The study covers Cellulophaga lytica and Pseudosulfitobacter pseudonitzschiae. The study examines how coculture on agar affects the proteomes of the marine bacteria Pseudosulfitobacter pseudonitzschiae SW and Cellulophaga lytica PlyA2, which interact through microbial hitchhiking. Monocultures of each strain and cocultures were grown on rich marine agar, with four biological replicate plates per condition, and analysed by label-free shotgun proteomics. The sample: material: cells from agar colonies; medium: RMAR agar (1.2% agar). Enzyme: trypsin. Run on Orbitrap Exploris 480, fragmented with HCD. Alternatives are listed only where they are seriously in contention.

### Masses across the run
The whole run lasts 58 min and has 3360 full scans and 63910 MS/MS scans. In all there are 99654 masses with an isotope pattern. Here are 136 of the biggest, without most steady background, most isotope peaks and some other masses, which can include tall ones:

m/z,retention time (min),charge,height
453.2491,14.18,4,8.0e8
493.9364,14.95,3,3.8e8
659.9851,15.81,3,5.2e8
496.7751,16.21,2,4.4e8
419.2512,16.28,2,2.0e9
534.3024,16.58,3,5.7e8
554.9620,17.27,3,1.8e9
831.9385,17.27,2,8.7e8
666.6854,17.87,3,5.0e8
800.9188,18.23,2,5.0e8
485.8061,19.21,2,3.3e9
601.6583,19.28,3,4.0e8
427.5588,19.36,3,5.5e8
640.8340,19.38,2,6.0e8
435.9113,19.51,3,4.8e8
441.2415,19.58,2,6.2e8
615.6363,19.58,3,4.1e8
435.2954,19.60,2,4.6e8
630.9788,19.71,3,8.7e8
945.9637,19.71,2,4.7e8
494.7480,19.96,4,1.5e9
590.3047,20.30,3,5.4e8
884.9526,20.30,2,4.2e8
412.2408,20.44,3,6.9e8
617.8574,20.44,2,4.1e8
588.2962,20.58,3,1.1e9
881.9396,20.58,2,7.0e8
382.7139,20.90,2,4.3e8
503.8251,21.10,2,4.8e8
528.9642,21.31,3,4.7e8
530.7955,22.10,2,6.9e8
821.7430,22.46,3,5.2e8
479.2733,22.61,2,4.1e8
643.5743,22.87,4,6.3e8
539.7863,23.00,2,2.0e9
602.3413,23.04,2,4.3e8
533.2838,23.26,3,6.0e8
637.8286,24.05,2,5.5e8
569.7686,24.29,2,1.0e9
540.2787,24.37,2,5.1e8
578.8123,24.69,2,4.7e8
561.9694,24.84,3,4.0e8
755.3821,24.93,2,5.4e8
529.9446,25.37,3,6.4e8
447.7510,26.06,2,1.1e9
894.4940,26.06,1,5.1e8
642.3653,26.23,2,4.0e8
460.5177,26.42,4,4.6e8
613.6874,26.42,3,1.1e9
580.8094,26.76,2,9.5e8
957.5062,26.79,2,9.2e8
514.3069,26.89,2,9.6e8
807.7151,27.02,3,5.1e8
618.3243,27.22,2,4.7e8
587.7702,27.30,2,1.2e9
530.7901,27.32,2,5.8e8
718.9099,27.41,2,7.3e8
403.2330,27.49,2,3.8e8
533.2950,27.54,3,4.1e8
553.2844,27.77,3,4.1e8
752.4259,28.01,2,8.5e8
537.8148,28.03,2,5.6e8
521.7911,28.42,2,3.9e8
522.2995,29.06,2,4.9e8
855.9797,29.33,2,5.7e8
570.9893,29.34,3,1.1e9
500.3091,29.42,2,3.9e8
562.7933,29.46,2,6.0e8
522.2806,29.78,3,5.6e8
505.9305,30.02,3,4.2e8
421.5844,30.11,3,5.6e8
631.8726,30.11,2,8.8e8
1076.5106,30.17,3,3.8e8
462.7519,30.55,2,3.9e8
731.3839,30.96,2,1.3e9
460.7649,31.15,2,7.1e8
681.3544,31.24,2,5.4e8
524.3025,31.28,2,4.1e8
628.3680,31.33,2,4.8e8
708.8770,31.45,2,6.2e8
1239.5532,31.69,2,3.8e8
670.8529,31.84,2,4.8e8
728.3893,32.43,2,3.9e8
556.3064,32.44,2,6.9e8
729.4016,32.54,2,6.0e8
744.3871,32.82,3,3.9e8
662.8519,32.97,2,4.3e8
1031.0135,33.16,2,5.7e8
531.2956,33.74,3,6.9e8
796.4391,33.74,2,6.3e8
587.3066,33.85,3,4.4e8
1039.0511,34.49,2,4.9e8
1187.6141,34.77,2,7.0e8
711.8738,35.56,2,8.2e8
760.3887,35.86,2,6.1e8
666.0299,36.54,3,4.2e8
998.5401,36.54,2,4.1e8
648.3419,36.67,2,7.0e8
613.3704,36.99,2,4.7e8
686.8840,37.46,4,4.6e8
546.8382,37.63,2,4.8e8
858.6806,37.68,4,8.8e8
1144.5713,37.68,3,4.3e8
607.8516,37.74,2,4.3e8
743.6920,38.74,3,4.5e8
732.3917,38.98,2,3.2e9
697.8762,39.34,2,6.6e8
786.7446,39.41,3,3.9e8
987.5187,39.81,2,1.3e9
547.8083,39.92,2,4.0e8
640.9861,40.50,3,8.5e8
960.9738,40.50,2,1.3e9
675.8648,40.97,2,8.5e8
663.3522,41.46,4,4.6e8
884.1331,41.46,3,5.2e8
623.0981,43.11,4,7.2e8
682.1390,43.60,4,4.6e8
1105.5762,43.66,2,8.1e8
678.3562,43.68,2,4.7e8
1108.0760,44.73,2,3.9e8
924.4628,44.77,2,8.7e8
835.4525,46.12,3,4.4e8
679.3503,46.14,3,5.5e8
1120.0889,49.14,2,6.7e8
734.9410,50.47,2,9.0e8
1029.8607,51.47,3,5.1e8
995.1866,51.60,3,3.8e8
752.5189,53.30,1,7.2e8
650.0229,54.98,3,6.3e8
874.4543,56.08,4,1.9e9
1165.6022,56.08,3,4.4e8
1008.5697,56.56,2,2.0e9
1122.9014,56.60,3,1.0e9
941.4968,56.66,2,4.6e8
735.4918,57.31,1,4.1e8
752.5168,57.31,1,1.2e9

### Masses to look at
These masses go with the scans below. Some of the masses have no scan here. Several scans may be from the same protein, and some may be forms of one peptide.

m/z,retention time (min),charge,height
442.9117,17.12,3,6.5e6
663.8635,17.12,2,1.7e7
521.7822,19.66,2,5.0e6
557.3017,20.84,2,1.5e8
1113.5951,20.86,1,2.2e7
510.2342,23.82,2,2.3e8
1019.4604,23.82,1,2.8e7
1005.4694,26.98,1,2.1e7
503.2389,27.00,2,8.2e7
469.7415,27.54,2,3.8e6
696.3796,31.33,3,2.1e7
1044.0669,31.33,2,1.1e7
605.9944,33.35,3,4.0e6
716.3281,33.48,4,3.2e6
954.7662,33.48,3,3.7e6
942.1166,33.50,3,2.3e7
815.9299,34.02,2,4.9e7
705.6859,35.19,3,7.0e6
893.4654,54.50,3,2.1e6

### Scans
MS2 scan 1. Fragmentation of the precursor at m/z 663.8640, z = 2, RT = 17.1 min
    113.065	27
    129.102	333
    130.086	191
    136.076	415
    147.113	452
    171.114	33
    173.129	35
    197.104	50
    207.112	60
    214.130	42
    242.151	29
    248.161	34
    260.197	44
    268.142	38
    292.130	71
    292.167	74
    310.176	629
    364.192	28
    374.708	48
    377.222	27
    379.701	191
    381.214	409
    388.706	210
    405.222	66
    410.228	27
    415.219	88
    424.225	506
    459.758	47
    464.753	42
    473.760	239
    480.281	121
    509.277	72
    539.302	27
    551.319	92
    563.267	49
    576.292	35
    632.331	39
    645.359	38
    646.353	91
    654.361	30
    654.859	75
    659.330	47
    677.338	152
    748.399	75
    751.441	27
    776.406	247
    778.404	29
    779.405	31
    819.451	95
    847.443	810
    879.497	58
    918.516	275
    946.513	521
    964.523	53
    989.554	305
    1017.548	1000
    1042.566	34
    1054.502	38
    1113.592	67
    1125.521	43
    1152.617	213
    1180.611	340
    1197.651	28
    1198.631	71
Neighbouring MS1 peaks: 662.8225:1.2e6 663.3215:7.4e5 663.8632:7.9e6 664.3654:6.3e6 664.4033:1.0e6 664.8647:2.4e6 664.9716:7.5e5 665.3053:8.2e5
Proposed peptide: GRAYGATVAVAYK - 99%
Peak labels:
147.113	y1
310.176	y2
381.214	y3
480.281	y4
551.319	y5
751.441	y7
879.497	y9
1042.566	y10
1113.592	y11
214.130	b2
576.292	b6
677.338	b7
776.406	b8
388.706	b8 2+
847.443	b9
424.225	b9 2+
946.513	b10
473.760	b10 2+
1017.548	b11
509.277	b11 2+
1180.611	b12
129.102	y1-H2O
130.086	y1-NH3
292.167	y2-H2O
197.104	b2-NH3
268.142	b3-NH3
659.330	b7-H2O
379.701	b8-H2O 2+
415.219	b9-H2O 2+
464.753	b10-H2O 2+
819.451	a9
918.516	a10
989.554	a11
1152.617	a12
654.859	parent-H2O 2+
171.114	int VA
242.151	int AVA
292.130	int AYG
136.076	imm. Y

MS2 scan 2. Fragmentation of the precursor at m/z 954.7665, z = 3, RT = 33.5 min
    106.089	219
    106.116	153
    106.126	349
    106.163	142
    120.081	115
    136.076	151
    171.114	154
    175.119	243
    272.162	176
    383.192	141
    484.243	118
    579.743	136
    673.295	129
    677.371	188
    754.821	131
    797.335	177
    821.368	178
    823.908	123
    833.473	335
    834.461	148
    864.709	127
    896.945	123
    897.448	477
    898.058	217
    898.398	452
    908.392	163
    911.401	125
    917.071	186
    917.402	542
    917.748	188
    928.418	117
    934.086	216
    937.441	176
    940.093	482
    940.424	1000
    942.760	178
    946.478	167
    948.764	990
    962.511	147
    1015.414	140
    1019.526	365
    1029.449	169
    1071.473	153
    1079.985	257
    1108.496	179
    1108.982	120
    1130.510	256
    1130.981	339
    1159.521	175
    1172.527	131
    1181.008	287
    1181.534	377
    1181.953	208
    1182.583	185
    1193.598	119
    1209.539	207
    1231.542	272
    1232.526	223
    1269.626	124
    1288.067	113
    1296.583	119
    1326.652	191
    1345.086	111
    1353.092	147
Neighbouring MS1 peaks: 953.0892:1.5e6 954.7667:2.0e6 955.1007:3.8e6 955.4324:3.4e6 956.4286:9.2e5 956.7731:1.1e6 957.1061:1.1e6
Proposed peptide: LGTETTTTSVENTYGSYGEGVNFQLR, carrying a calcium ion in place of two protons (+37.947 Da) at an undetermined site - 90%
Peak labels:
175.119	y1
677.371	y5
833.473	y7
962.511	y8
1019.526	y9
1182.583	y10
1269.626	y11
1326.652	y12
1029.449	y18 2+
1079.985	y19 2+
1130.510	y20 2+
1181.008	y21 2+
1231.542	y22 2+
898.058	y24 3+
917.071	y25 3+
171.114	b2
272.162	b3
1071.473	y19-NH3 2+
1172.527	y21-NH3 2+
383.192	b4-H2O
484.243	b5-H2O
948.764	parent-H2O 3+
120.081	imm. F
136.076	imm. Y
898.398	y24 3+ isotope
917.402	y25 3+ isotope

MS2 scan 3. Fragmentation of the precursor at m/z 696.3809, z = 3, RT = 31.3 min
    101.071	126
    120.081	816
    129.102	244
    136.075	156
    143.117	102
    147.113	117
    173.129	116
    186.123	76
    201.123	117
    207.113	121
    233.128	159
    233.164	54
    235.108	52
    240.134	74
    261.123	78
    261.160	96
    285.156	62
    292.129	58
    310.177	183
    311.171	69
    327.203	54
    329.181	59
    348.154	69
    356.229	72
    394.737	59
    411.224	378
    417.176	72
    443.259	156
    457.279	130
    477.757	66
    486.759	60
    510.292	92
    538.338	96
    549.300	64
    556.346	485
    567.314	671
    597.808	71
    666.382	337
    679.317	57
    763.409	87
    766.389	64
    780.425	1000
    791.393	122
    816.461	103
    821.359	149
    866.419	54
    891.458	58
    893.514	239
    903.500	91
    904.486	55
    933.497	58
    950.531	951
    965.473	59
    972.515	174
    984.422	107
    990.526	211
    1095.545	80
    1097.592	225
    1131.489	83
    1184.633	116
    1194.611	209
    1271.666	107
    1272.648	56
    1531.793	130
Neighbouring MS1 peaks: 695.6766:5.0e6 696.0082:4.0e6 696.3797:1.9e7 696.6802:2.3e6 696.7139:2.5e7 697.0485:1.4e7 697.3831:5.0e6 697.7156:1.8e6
Proposed peptide: LSQKVPYSSFGINVGVTYK - 99%
Peak labels:
147.113	y1
310.177	y2
411.224	y3
510.292	y4
567.314	y5
666.382	y6
780.425	y7
893.514	y8
950.531	y9
1097.592	y10
549.300	y10 2+
1184.633	y11
1271.666	y12
1531.793	y14
766.389	y14 2+
201.123	b2
329.181	b3
457.279	b4
556.346	b5
327.203	b6 2+
816.461	b7
903.500	b8
990.526	b9
1194.611	b11
597.808	b11 2+
129.102	y1-H2O
933.497	y9-NH3
311.171	b3-H2O
538.338	b5-H2O
972.515	b9-H2O
486.759	b9-H2O 2+
173.129	a2
207.113	int SF-CO
233.128	int PY-CO
235.108	int SF
261.123	int PY
285.156	int GIN
292.129	int SFG
348.154	int PYS
356.229	int QKV
443.259	int SQKV
101.071	imm. Q
120.081	imm. F
136.075	imm. Y

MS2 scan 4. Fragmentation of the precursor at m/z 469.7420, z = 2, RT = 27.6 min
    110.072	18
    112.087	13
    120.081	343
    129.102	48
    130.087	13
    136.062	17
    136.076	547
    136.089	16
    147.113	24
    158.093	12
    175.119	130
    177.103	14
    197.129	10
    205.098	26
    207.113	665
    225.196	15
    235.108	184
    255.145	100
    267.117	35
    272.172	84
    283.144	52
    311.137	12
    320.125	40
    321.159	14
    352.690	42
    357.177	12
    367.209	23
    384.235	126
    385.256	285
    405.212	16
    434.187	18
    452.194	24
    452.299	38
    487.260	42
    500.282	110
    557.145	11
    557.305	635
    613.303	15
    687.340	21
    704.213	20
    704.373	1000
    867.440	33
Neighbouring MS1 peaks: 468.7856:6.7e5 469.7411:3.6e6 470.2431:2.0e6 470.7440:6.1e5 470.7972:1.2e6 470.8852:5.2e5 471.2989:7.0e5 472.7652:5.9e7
Proposed peptide: AYFGDLPR - 99%
Peak labels:
175.119	y1
272.172	y2
385.256	y3
500.282	y4
557.305	y5
704.373	y6
352.690	y6 2+
867.440	y7
235.108	b2
158.093	y1-NH3
255.145	y2-NH3
687.340	y6-NH3
207.113	a2
177.103	int FG-CO
205.098	int FG
283.144	int YF-CO
311.137	int YF
320.125	int FGD
112.087	imm. R-NH3
120.081	imm. F
136.076	imm. Y

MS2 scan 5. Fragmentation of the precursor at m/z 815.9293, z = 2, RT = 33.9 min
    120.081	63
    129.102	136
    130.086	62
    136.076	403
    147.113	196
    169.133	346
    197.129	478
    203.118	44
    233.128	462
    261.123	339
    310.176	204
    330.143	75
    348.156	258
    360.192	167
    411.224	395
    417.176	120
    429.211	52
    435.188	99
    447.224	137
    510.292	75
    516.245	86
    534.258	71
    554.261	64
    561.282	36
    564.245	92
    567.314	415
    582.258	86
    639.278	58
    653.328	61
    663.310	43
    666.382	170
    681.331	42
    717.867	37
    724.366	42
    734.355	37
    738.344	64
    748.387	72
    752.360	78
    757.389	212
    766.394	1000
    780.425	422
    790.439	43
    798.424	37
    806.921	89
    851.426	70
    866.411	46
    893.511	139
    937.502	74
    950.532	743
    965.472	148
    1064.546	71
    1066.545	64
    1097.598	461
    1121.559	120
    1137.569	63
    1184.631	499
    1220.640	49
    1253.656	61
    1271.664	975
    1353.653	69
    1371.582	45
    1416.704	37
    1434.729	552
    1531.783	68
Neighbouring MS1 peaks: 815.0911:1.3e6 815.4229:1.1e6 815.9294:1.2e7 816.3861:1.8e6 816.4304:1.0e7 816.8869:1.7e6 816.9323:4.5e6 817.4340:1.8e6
Against scan 3, the neutral mass is about 456.28 Da lighter. Recurring here: that scan's y7, y8, y9, y10, y11, y12, y14 and y14 2+. Shifted by that mass: that scan's b7 to 360.192 (b3 here), b8 to 447.224 (b4 here), b9 to 534.258 (b5 here), b11 to 738.344 (b7 here).
Proposed peptide: VPYSSFGINVGVTYK - 99%
Peak labels:
147.113	y1
310.176	y2
411.224	y3
510.292	y4
567.314	y5
666.382	y6
780.425	y7
893.511	y8
950.532	y9
1097.598	y10
1184.631	y11
1271.664	y12
1434.729	y13
717.867	y13 2+
1531.783	y14
766.394	y14 2+
197.129	b2
360.192	b3
447.224	b4
534.258	b5
681.331	b6
738.344	b7
851.426	b8
965.472	b9
1064.546	b10
1121.559	b11
1220.640	b12
129.102	y1-H2O
130.086	y1-NH3
1253.656	y12-H2O
1416.704	y13-H2O
757.389	y14-H2O 2+
429.211	b4-H2O
516.245	b5-H2O
663.310	b6-H2O
169.133	a2
653.328	a6
806.921	parent-H2O 2+
233.128	int PY-CO
261.123	int PY
330.143	int PYS-H2O
348.156	int PYS
435.188	int PYSS
582.258	int PYSSF
639.278	int PYSSFG
120.081	imm. F
136.076	imm. Y

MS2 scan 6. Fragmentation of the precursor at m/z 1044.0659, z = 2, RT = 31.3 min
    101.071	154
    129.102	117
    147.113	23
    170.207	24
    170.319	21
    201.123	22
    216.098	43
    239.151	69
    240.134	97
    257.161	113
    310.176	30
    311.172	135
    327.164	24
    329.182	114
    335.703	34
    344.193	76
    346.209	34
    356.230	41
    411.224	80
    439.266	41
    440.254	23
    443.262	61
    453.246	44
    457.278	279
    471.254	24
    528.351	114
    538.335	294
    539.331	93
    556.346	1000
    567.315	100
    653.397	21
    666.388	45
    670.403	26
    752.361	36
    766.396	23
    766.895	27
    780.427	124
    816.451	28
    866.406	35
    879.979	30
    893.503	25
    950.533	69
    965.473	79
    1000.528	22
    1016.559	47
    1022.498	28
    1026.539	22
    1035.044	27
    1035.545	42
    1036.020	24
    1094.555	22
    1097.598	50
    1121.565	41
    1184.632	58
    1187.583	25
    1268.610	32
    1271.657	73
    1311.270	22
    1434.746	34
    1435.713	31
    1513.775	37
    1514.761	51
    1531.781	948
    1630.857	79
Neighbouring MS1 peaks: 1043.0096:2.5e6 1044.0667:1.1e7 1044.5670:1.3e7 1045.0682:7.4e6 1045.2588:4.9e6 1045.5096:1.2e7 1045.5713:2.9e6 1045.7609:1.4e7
Same neutral mass as scan 3, in a different charge state and at about the same time. Recurring here: that scan's y7, y8, y9, y10, y11, y12, y14 and y14 2+.
Proposed peptide: LSQKVPYSSFGINVGVTYK - 99%
Peak labels:
147.113	y1
310.176	y2
411.224	y3
567.315	y5
666.388	y6
780.427	y7
893.503	y8
950.533	y9
1097.598	y10
1184.632	y11
1271.657	y12
1531.781	y14
766.396	y14 2+
1630.857	y15
879.979	y16 2+
201.123	b2
329.182	b3
457.278	b4
556.346	b5
653.397	b6
129.102	y1-H2O
1513.775	y14-H2O
1514.761	y14-NH3
311.172	b3-H2O
439.266	b4-H2O
440.254	b4-NH3
538.335	b5-H2O
528.351	a5
1035.545	parent-NH3 2+
216.098	int SQ
257.161	int QK
344.193	int SQK
356.230	int QKV
443.262	int SQKV
101.071	imm. Q
766.895	y14 2+ isotope

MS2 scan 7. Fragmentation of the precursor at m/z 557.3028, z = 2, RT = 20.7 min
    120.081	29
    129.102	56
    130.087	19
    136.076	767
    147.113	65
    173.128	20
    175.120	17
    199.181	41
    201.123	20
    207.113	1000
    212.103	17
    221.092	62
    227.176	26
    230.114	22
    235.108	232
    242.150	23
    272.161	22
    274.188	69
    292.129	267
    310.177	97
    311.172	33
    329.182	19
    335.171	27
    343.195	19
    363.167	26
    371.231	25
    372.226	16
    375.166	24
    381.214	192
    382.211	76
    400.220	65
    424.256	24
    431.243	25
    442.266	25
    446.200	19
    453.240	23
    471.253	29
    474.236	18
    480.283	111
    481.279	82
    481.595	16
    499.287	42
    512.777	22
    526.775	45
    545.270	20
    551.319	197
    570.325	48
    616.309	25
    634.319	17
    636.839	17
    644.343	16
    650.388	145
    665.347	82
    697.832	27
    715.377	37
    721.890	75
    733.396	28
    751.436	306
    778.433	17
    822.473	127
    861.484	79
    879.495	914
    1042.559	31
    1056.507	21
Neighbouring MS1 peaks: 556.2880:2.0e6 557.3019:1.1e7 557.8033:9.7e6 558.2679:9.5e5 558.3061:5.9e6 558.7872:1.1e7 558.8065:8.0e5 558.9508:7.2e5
Against scan 1, the neutral mass is about 213.12 Da lighter. Recurring here: scan 1's y1, y2, y3, y4, y5, y7, y9 and y10. Shifted by that mass: that scan's b6 to 363.167 (b4 here), b9 to 634.319 (b7 here), b10 to 733.396 (b8 here).
Proposed peptide: AYGATVAVAYK - 99%
Peak labels:
147.113	y1
310.177	y2
381.214	y3
480.283	y4
551.319	y5
650.388	y6
751.436	y7
822.473	y8
879.495	y9
1042.559	y10
235.108	b2
292.129	b3
363.167	b4
634.319	b7
733.396	b8
129.102	y1-H2O
130.087	y1-NH3
861.484	y9-H2O
431.243	y9-H2O 2+
512.777	y10-H2O 2+
446.200	b5-H2O
545.270	b6-H2O
616.309	b7-H2O
715.377	b8-H2O
207.113	a2
335.171	a4
173.128	int TV-CO
201.123	int TV
212.103	int GAT-H2O
221.092	int YG
230.114	int GAT
242.150	int AVA
272.161	int ATV
329.182	int GATV
371.231	int TVAV
136.076	imm. Y

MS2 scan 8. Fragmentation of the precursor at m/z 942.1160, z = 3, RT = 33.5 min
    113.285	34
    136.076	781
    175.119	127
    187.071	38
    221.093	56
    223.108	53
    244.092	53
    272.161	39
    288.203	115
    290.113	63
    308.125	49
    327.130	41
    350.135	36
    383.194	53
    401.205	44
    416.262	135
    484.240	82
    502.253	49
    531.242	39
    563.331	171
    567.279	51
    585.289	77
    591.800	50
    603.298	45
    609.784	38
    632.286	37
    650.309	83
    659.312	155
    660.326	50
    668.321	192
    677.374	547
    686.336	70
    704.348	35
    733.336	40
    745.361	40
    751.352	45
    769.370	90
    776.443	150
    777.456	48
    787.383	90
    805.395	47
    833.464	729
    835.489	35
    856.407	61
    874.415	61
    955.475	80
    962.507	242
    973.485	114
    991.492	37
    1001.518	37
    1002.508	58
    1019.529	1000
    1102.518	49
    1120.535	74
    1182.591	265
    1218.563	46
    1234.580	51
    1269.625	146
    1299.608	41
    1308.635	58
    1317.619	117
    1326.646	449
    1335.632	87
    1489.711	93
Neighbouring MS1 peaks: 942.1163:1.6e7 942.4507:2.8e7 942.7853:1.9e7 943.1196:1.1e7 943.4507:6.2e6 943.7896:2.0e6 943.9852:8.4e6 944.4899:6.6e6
Compared with scan 2, the neutral mass is about 37.95 Da lighter. The peaks in common include scan 2's y1, y5, y7, y8, y9, y10, y11 and y12.
Proposed peptide: LGTETTTTSVENTYGSYGEGVNFQLR - 99%
Peak labels:
175.119	y1
288.203	y2
416.262	y3
563.331	y4
677.374	y5
776.443	y6
833.464	y7
962.507	y8
1019.529	y9
1182.591	y10
591.800	y10 2+
1269.625	y11
1326.646	y12
1489.711	y13
745.361	y13 2+
272.161	b3
401.205	b4
502.253	b5
603.298	b6
704.348	b7
805.395	b8
991.492	b10
1120.535	b11
1234.580	b12
1335.632	b13
1001.518	y9-H2O
1002.508	y9-NH3
1308.635	y12-H2O
383.194	b4-H2O
484.240	b5-H2O
585.289	b6-H2O
686.336	b7-H2O
787.383	b8-H2O
874.415	b9-H2O
973.485	b10-H2O
1102.518	b11-H2O
1317.619	b13-H2O
187.071	int GE
221.093	int YG
244.092	int EN
290.113	int YGS-H2O
308.125	int YGS
350.135	int YGE
136.076	imm. Y

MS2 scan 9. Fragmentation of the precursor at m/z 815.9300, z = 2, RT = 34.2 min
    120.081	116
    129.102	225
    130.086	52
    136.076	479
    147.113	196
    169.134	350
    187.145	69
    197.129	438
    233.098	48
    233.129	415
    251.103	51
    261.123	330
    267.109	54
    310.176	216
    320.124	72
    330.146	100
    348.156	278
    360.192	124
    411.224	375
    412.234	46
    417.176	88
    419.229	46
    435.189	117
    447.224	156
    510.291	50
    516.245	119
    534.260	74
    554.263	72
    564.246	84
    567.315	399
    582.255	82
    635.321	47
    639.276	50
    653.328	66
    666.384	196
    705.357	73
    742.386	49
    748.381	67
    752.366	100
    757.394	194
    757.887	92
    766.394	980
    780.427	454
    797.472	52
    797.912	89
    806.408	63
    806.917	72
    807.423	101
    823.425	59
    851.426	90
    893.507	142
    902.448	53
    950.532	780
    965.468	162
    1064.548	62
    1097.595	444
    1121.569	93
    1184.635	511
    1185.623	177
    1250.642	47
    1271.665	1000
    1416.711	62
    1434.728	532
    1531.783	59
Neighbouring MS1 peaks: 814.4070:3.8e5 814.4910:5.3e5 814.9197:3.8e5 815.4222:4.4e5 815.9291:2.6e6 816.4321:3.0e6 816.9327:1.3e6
The same precursor as scan 5 and at about the same time. Shared peaks include that scan's y8, y9, y10, y11, y12, y13, y14 and y14 2+.
Proposed peptide: VPYSSFGINVGVTYK - 99%
Peak labels:
147.113	y1
310.176	y2
411.224	y3
510.291	y4
567.315	y5
666.384	y6
780.427	y7
893.507	y8
950.532	y9
1097.595	y10
1184.635	y11
1271.665	y12
1434.728	y13
1531.783	y14
766.394	y14 2+
197.129	b2
360.192	b3
447.224	b4
534.260	b5
851.426	b8
965.468	b9
1064.548	b10
1121.569	b11
129.102	y1-H2O
130.086	y1-NH3
1416.711	y13-H2O
757.394	y14-H2O 2+
757.887	y14-NH3 2+
516.245	b5-H2O
169.134	a2
419.229	a4
806.917	parent-H2O 2+
807.423	parent-NH3 2+
233.129	int PY-CO
251.103	int YS
261.123	int PY
330.146	int PYS-H2O
348.156	int PYS
435.189	int PYSS
582.255	int PYSSF
639.276	int PYSSFG
120.081	imm. F
136.076	imm. Y

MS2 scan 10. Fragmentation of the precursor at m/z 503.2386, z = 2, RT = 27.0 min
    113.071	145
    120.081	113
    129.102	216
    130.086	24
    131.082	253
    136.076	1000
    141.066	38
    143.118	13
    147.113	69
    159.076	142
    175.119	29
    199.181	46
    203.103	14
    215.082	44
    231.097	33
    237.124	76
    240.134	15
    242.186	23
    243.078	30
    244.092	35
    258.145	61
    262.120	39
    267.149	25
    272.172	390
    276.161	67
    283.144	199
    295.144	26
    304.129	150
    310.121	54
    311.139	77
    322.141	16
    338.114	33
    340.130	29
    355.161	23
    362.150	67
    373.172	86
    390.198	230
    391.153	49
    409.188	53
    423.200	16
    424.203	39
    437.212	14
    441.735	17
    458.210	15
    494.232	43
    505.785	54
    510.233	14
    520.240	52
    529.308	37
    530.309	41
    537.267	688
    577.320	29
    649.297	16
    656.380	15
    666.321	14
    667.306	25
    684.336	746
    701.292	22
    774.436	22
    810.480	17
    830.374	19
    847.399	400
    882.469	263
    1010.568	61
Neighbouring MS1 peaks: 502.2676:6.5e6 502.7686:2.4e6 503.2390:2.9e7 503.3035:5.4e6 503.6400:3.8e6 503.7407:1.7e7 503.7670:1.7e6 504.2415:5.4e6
Proposed peptide: GTYFFNEK - 99%
Peak labels:
147.113	y1
390.198	y3
537.267	y4
684.336	y5
847.399	y6
424.203	y6 2+
159.076	b2
322.141	b3
129.102	y1-H2O
130.086	y1-NH3
258.145	y2-H2O
373.172	y3-NH3
520.240	y4-NH3
666.321	y5-H2O
667.306	y5-NH3
830.374	y6-NH3
141.066	b2-H2O
304.129	b3-H2O
131.082	a2
494.232	parent-H2O 2+
244.092	int NE
262.120	int FN
267.149	int FF-CO
283.144	int YF-CO
295.144	int FF
311.139	int YF
409.188	int FFN
458.210	int YFF
120.081	imm. F
136.076	imm. Y

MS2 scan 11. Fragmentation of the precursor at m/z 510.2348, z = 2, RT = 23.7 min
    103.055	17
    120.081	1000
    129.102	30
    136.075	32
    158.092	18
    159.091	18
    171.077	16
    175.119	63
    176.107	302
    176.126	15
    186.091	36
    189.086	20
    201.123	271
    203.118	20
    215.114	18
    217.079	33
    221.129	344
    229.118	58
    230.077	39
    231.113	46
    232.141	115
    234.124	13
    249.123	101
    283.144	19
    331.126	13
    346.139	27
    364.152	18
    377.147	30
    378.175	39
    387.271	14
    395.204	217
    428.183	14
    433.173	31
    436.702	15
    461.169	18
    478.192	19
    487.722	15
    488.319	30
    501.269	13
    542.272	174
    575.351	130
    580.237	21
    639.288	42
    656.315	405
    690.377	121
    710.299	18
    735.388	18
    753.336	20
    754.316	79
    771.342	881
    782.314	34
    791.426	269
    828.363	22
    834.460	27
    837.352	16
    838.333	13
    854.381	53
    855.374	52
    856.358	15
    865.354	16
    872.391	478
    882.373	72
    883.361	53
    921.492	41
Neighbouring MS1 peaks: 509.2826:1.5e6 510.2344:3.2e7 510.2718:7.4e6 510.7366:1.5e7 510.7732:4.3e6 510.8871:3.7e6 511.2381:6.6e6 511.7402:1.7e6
Proposed peptide: FTDNFYGR - 99%
Peak labels:
175.119	y1
232.141	y2
395.204	y3
542.272	y4
656.315	y5
771.342	y6
872.391	y7
436.702	y7 2+
249.123	b2
364.152	b3
478.192	b4
158.092	y1-NH3
215.114	y2-NH3
378.175	y3-NH3
639.288	y5-NH3
753.336	y6-H2O
754.316	y6-NH3
854.381	y7-H2O
428.183	y7-NH3 2+
231.113	b2-H2O
346.139	b3-H2O
461.169	b4-NH3
221.129	a2
230.077	int DN
331.126	int TDN
377.147	int DNF
120.081	imm. F
136.075	imm. Y
Probably co-isolated: DLTDSTVLR, charge 2, m/z 510.27; its peaks: b2 229.118, y3 387.271, y4 488.319, y5 575.351, y6 690.377, y7 791.426

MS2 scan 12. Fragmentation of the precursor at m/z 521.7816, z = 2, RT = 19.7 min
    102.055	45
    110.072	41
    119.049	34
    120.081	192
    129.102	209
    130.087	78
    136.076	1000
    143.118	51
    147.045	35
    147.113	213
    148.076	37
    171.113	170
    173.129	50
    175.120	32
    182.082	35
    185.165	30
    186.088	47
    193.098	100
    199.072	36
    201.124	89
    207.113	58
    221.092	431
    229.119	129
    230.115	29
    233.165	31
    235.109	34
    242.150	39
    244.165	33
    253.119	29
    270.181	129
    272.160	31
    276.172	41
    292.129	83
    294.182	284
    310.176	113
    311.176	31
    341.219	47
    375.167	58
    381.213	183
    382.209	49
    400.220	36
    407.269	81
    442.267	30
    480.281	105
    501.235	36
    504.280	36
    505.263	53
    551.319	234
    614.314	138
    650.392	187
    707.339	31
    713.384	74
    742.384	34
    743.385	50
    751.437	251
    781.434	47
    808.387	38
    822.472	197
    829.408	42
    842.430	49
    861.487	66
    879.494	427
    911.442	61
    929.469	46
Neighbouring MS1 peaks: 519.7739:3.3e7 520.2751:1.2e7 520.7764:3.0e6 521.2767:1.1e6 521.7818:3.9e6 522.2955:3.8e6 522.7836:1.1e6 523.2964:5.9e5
Compared with scan 7, the neutral mass is about 71.04 Da lighter. Shared peaks include that scan's y2, y3, y4, y5, y6, y7, y8 and y9. Shifted by that mass: that scan's b3 to 221.092 (b2 here), b4 to 292.129 (b3 here).
Proposed peptide: YGATVAVAYK - 99%
Peak labels:
147.113	y1
310.176	y2
381.213	y3
480.281	y4
551.319	y5
650.392	y6
751.437	y7
822.472	y8
879.494	y9
221.092	b2
292.129	b3
129.102	y1-H2O
130.087	y1-NH3
861.487	y9-H2O
375.167	b4-H2O
193.098	a2
143.118	int VA-CO
171.113	int VA
173.129	int TV-CO
201.124	int TV
207.113	int AY-CO
230.115	int GAT
235.109	int AY
242.150	int AVA
270.181	int VAV
272.160	int ATV
341.219	int VAVA
136.076	imm. Y

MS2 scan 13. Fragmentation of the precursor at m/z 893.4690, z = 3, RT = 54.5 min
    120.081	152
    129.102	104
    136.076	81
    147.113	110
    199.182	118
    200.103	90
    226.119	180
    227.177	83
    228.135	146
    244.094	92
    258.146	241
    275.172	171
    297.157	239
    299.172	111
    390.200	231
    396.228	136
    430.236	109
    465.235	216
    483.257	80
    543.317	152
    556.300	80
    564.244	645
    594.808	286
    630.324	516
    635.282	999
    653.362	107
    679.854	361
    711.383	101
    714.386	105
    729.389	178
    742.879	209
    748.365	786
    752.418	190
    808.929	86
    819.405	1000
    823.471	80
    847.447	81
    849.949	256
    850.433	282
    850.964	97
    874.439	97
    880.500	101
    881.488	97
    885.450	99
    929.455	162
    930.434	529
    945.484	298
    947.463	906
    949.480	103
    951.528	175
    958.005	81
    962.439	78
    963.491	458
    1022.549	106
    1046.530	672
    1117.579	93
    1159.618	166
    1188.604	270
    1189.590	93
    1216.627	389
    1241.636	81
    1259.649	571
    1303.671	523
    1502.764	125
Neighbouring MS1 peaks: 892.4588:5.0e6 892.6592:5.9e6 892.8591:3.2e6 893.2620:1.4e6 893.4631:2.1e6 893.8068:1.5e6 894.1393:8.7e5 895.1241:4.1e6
Proposed peptide: none found

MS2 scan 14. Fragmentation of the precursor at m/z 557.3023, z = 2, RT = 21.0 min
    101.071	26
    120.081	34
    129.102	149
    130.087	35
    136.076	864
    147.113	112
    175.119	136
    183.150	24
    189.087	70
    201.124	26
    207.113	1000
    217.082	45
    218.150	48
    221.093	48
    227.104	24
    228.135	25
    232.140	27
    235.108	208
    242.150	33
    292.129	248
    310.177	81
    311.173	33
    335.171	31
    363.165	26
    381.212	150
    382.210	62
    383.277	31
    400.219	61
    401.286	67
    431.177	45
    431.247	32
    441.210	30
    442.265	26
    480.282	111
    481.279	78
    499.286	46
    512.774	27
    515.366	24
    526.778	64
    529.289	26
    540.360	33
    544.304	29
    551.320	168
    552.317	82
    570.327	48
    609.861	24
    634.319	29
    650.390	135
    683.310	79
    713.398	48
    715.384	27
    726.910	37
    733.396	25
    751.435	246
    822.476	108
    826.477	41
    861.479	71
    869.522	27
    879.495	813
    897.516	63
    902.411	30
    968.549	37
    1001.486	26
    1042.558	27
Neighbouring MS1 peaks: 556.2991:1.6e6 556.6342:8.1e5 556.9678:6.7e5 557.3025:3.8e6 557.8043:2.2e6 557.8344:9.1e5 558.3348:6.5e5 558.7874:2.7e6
The same precursor as scan 7 and at about the same time. Recurring here: that scan's y3, y4, y5, y6, y7, y8, y9 and y10.
Proposed peptide: AYGATVAVAYK - 99%
Peak labels:
147.113	y1
310.177	y2
381.212	y3
480.282	y4
551.320	y5
650.390	y6
751.435	y7
822.476	y8
879.495	y9
1042.558	y10
235.108	b2
292.129	b3
363.165	b4
634.319	b7
129.102	y1-H2O
130.087	y1-NH3
861.479	y9-H2O
431.247	y9-H2O 2+
512.774	y10-H2O 2+
715.384	b8-H2O
207.113	a2
335.171	a4
201.124	int TV
221.093	int YG
242.150	int AVA
136.076	imm. Y

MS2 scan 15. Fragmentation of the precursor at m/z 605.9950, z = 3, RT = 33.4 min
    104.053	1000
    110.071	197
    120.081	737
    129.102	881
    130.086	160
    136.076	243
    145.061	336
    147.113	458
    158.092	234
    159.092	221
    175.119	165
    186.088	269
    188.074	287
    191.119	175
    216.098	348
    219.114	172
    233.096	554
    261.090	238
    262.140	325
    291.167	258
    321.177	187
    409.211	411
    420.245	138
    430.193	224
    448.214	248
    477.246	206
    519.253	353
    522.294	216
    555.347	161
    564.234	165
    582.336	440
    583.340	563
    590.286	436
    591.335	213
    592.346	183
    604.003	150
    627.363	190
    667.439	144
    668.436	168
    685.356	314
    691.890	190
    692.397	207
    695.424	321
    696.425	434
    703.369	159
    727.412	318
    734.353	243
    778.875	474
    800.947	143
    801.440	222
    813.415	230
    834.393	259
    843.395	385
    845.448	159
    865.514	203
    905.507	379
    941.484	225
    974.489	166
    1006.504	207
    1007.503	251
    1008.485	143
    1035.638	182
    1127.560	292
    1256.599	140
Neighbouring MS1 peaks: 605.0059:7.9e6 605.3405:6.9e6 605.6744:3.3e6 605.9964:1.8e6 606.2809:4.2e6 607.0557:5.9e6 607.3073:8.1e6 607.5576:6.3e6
Proposed peptide: SGAFAEAFGLYLKGEKK - 99%
Peak labels:
147.113	y1
865.514	y7
627.363	y11 2+
691.890	y12 2+
727.412	y13 2+
800.947	y14 2+
145.061	b2
216.098	b3
129.102	y1-H2O
130.086	y1-NH3
583.340	y10-NH3 2+
120.081	imm. F
136.076	imm. Y
692.397	y12 2+ isotope
Probably co-isolated: TRPGGIILSDNVLWSGK, charge 3, m/z 605.01; its peaks: y3 291.167, y4 477.246, b6 582.336, b7 695.424

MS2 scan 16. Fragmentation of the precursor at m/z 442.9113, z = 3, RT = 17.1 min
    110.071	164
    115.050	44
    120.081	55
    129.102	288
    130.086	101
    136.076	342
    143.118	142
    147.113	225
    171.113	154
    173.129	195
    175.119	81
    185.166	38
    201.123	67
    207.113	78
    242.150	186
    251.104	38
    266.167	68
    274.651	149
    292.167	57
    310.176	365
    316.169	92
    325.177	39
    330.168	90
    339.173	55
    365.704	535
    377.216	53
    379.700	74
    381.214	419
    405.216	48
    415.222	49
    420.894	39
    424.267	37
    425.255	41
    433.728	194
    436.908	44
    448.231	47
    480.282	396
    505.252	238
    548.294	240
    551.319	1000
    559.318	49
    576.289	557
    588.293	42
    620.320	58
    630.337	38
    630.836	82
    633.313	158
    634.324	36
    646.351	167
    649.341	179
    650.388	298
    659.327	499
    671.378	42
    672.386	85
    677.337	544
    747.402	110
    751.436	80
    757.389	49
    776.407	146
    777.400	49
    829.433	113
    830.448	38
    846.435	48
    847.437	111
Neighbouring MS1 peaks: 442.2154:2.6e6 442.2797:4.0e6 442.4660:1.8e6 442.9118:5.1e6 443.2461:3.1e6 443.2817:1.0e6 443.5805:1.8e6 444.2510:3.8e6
Same neutral mass as scan 1, at another charge and at about the same time. Recurring here: scan 1's b8, b9, y1, y2, y3, y4, y5 and y7.
Proposed peptide: GRAYGATVAVAYK - 99%
Peak labels:
147.113	y1
310.176	y2
381.214	y3
480.282	y4
551.319	y5
650.388	y6
751.436	y7
448.231	b4
505.252	b5
576.289	b6
677.337	b7
339.173	b7 2+
776.407	b8
847.437	b9
129.102	y1-H2O
130.086	y1-NH3
292.167	y2-H2O
548.294	y11-H2O 2+
659.327	b7-H2O
330.168	b7-H2O 2+
379.700	b8-H2O 2+
829.433	b9-H2O
415.222	b9-H2O 2+
649.341	a7
436.908	parent-H2O 3+
143.118	int VA-CO
171.113	int VA
173.129	int TV-CO
201.123	int TV
242.150	int AVA
405.216	int AVAY
136.076	imm. Y

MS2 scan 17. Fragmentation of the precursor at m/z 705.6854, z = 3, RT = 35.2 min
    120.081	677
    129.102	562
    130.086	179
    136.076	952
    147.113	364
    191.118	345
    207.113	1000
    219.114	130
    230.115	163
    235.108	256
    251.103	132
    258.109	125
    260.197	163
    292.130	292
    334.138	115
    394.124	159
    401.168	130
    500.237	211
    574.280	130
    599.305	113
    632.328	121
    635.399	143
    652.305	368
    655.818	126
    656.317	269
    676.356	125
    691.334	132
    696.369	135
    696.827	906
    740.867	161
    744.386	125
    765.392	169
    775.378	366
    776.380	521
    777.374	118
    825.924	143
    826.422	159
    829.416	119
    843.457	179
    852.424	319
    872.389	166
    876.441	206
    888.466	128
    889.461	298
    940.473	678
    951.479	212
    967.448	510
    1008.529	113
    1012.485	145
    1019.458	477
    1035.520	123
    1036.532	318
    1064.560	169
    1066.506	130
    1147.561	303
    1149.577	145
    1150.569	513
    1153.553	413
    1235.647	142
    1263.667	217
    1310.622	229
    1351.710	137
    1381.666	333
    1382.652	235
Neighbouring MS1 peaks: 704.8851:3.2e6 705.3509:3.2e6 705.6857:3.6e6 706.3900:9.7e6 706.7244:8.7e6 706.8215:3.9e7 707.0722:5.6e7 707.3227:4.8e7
Proposed peptide: AYGATVAVAYKFTDNFYGR selected as M+1 - 99%
Peak labels:
656.317	y5
872.389	y7
1019.458	y8
1147.561	y9
574.280	y9 2+
1310.622	y10
655.818	y10 2+
1381.666	y11
691.334	y11 2+
740.867	y12 2+
776.380	y13 2+
825.924	y14 2+
876.441	y15 2+
940.473	y17 2+
235.108	b2
292.130	b3
207.113	a2
230.115	int GAT
120.081	imm. F
136.076	imm. Y
826.422	y14 2+ isotope

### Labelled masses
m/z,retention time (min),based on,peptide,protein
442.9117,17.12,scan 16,GRAYGATVAVAYK,Outer membrane protein beta-barrel domain-containing protein (F0RDV4)
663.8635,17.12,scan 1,GRAYGATVAVAYK,Outer membrane protein beta-barrel domain-containing protein (F0RDV4)
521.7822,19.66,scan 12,YGATVAVAYK,Outer membrane protein beta-barrel domain-containing protein (F0RDV4)
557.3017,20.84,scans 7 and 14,AYGATVAVAYK,Outer membrane protein beta-barrel domain-containing protein (F0RDV4)
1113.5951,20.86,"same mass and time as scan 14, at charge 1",AYGATVAVAYK,Outer membrane protein beta-barrel domain-containing protein (F0RDV4)
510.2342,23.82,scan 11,FTDNFYGR,Outer membrane protein beta-barrel domain-containing protein (F0RDV4)
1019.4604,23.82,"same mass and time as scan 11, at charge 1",FTDNFYGR,Outer membrane protein beta-barrel domain-containing protein (F0RDV4)
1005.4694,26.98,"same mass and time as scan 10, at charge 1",GTYFFNEK,Outer membrane protein beta-barrel domain-containing protein (F0RDV4)
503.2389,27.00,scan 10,GTYFFNEK,Outer membrane protein beta-barrel domain-containing protein (F0RDV4)
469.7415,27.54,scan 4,AYFGDLPR,Secreted protein (F0RFH8)
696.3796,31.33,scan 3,LSQKVPYSSFGINVGVTYK,Outer membrane protein beta-barrel domain-containing protein (F0RDV4)
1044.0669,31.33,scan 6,LSQKVPYSSFGINVGVTYK,Outer membrane protein beta-barrel domain-containing protein (F0RDV4)
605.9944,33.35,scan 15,SGAFAEAFGLYLKGEKK,Secreted protein (F0RFH8)
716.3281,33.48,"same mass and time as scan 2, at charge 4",LGTETTTTSVENTYGSYGEGVNFQLR with a calcium ion in place of two protons (+37.947 Da) (unlocalised),Outer membrane protein beta-barrel domain-containing protein (F0RDV4)
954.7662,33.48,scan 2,LGTETTTTSVENTYGSYGEGVNFQLR with a calcium ion in place of two protons (+37.947 Da) (unlocalised),Outer membrane protein beta-barrel domain-containing protein (F0RDV4)
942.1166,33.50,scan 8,LGTETTTTSVENTYGSYGEGVNFQLR,Outer membrane protein beta-barrel domain-containing protein (F0RDV4)
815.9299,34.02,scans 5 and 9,VPYSSFGINVGVTYK,Outer membrane protein beta-barrel domain-containing protein (F0RDV4)
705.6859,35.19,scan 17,AYGATVAVAYKFTDNFYGR selected as M+1,Outer membrane protein beta-barrel domain-containing protein (F0RDV4)
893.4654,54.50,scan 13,unknown,-

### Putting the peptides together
- Scans 1, 2, 3, 5, 6, 7, 8, 9, 10, 11, 12, 14, 16 and 17: 9 peptides of Outer membrane protein beta-barrel domain-containing protein (Celly_2043, F0RDV4). These scans cover residues 38-71, 104-124 and 261-279 of its 286 residues.
- Scans 4 and 15: 2 peptides of Secreted protein (Celly_1097, F0RFH8). These scans cover residues 83-107 of its 172 residues.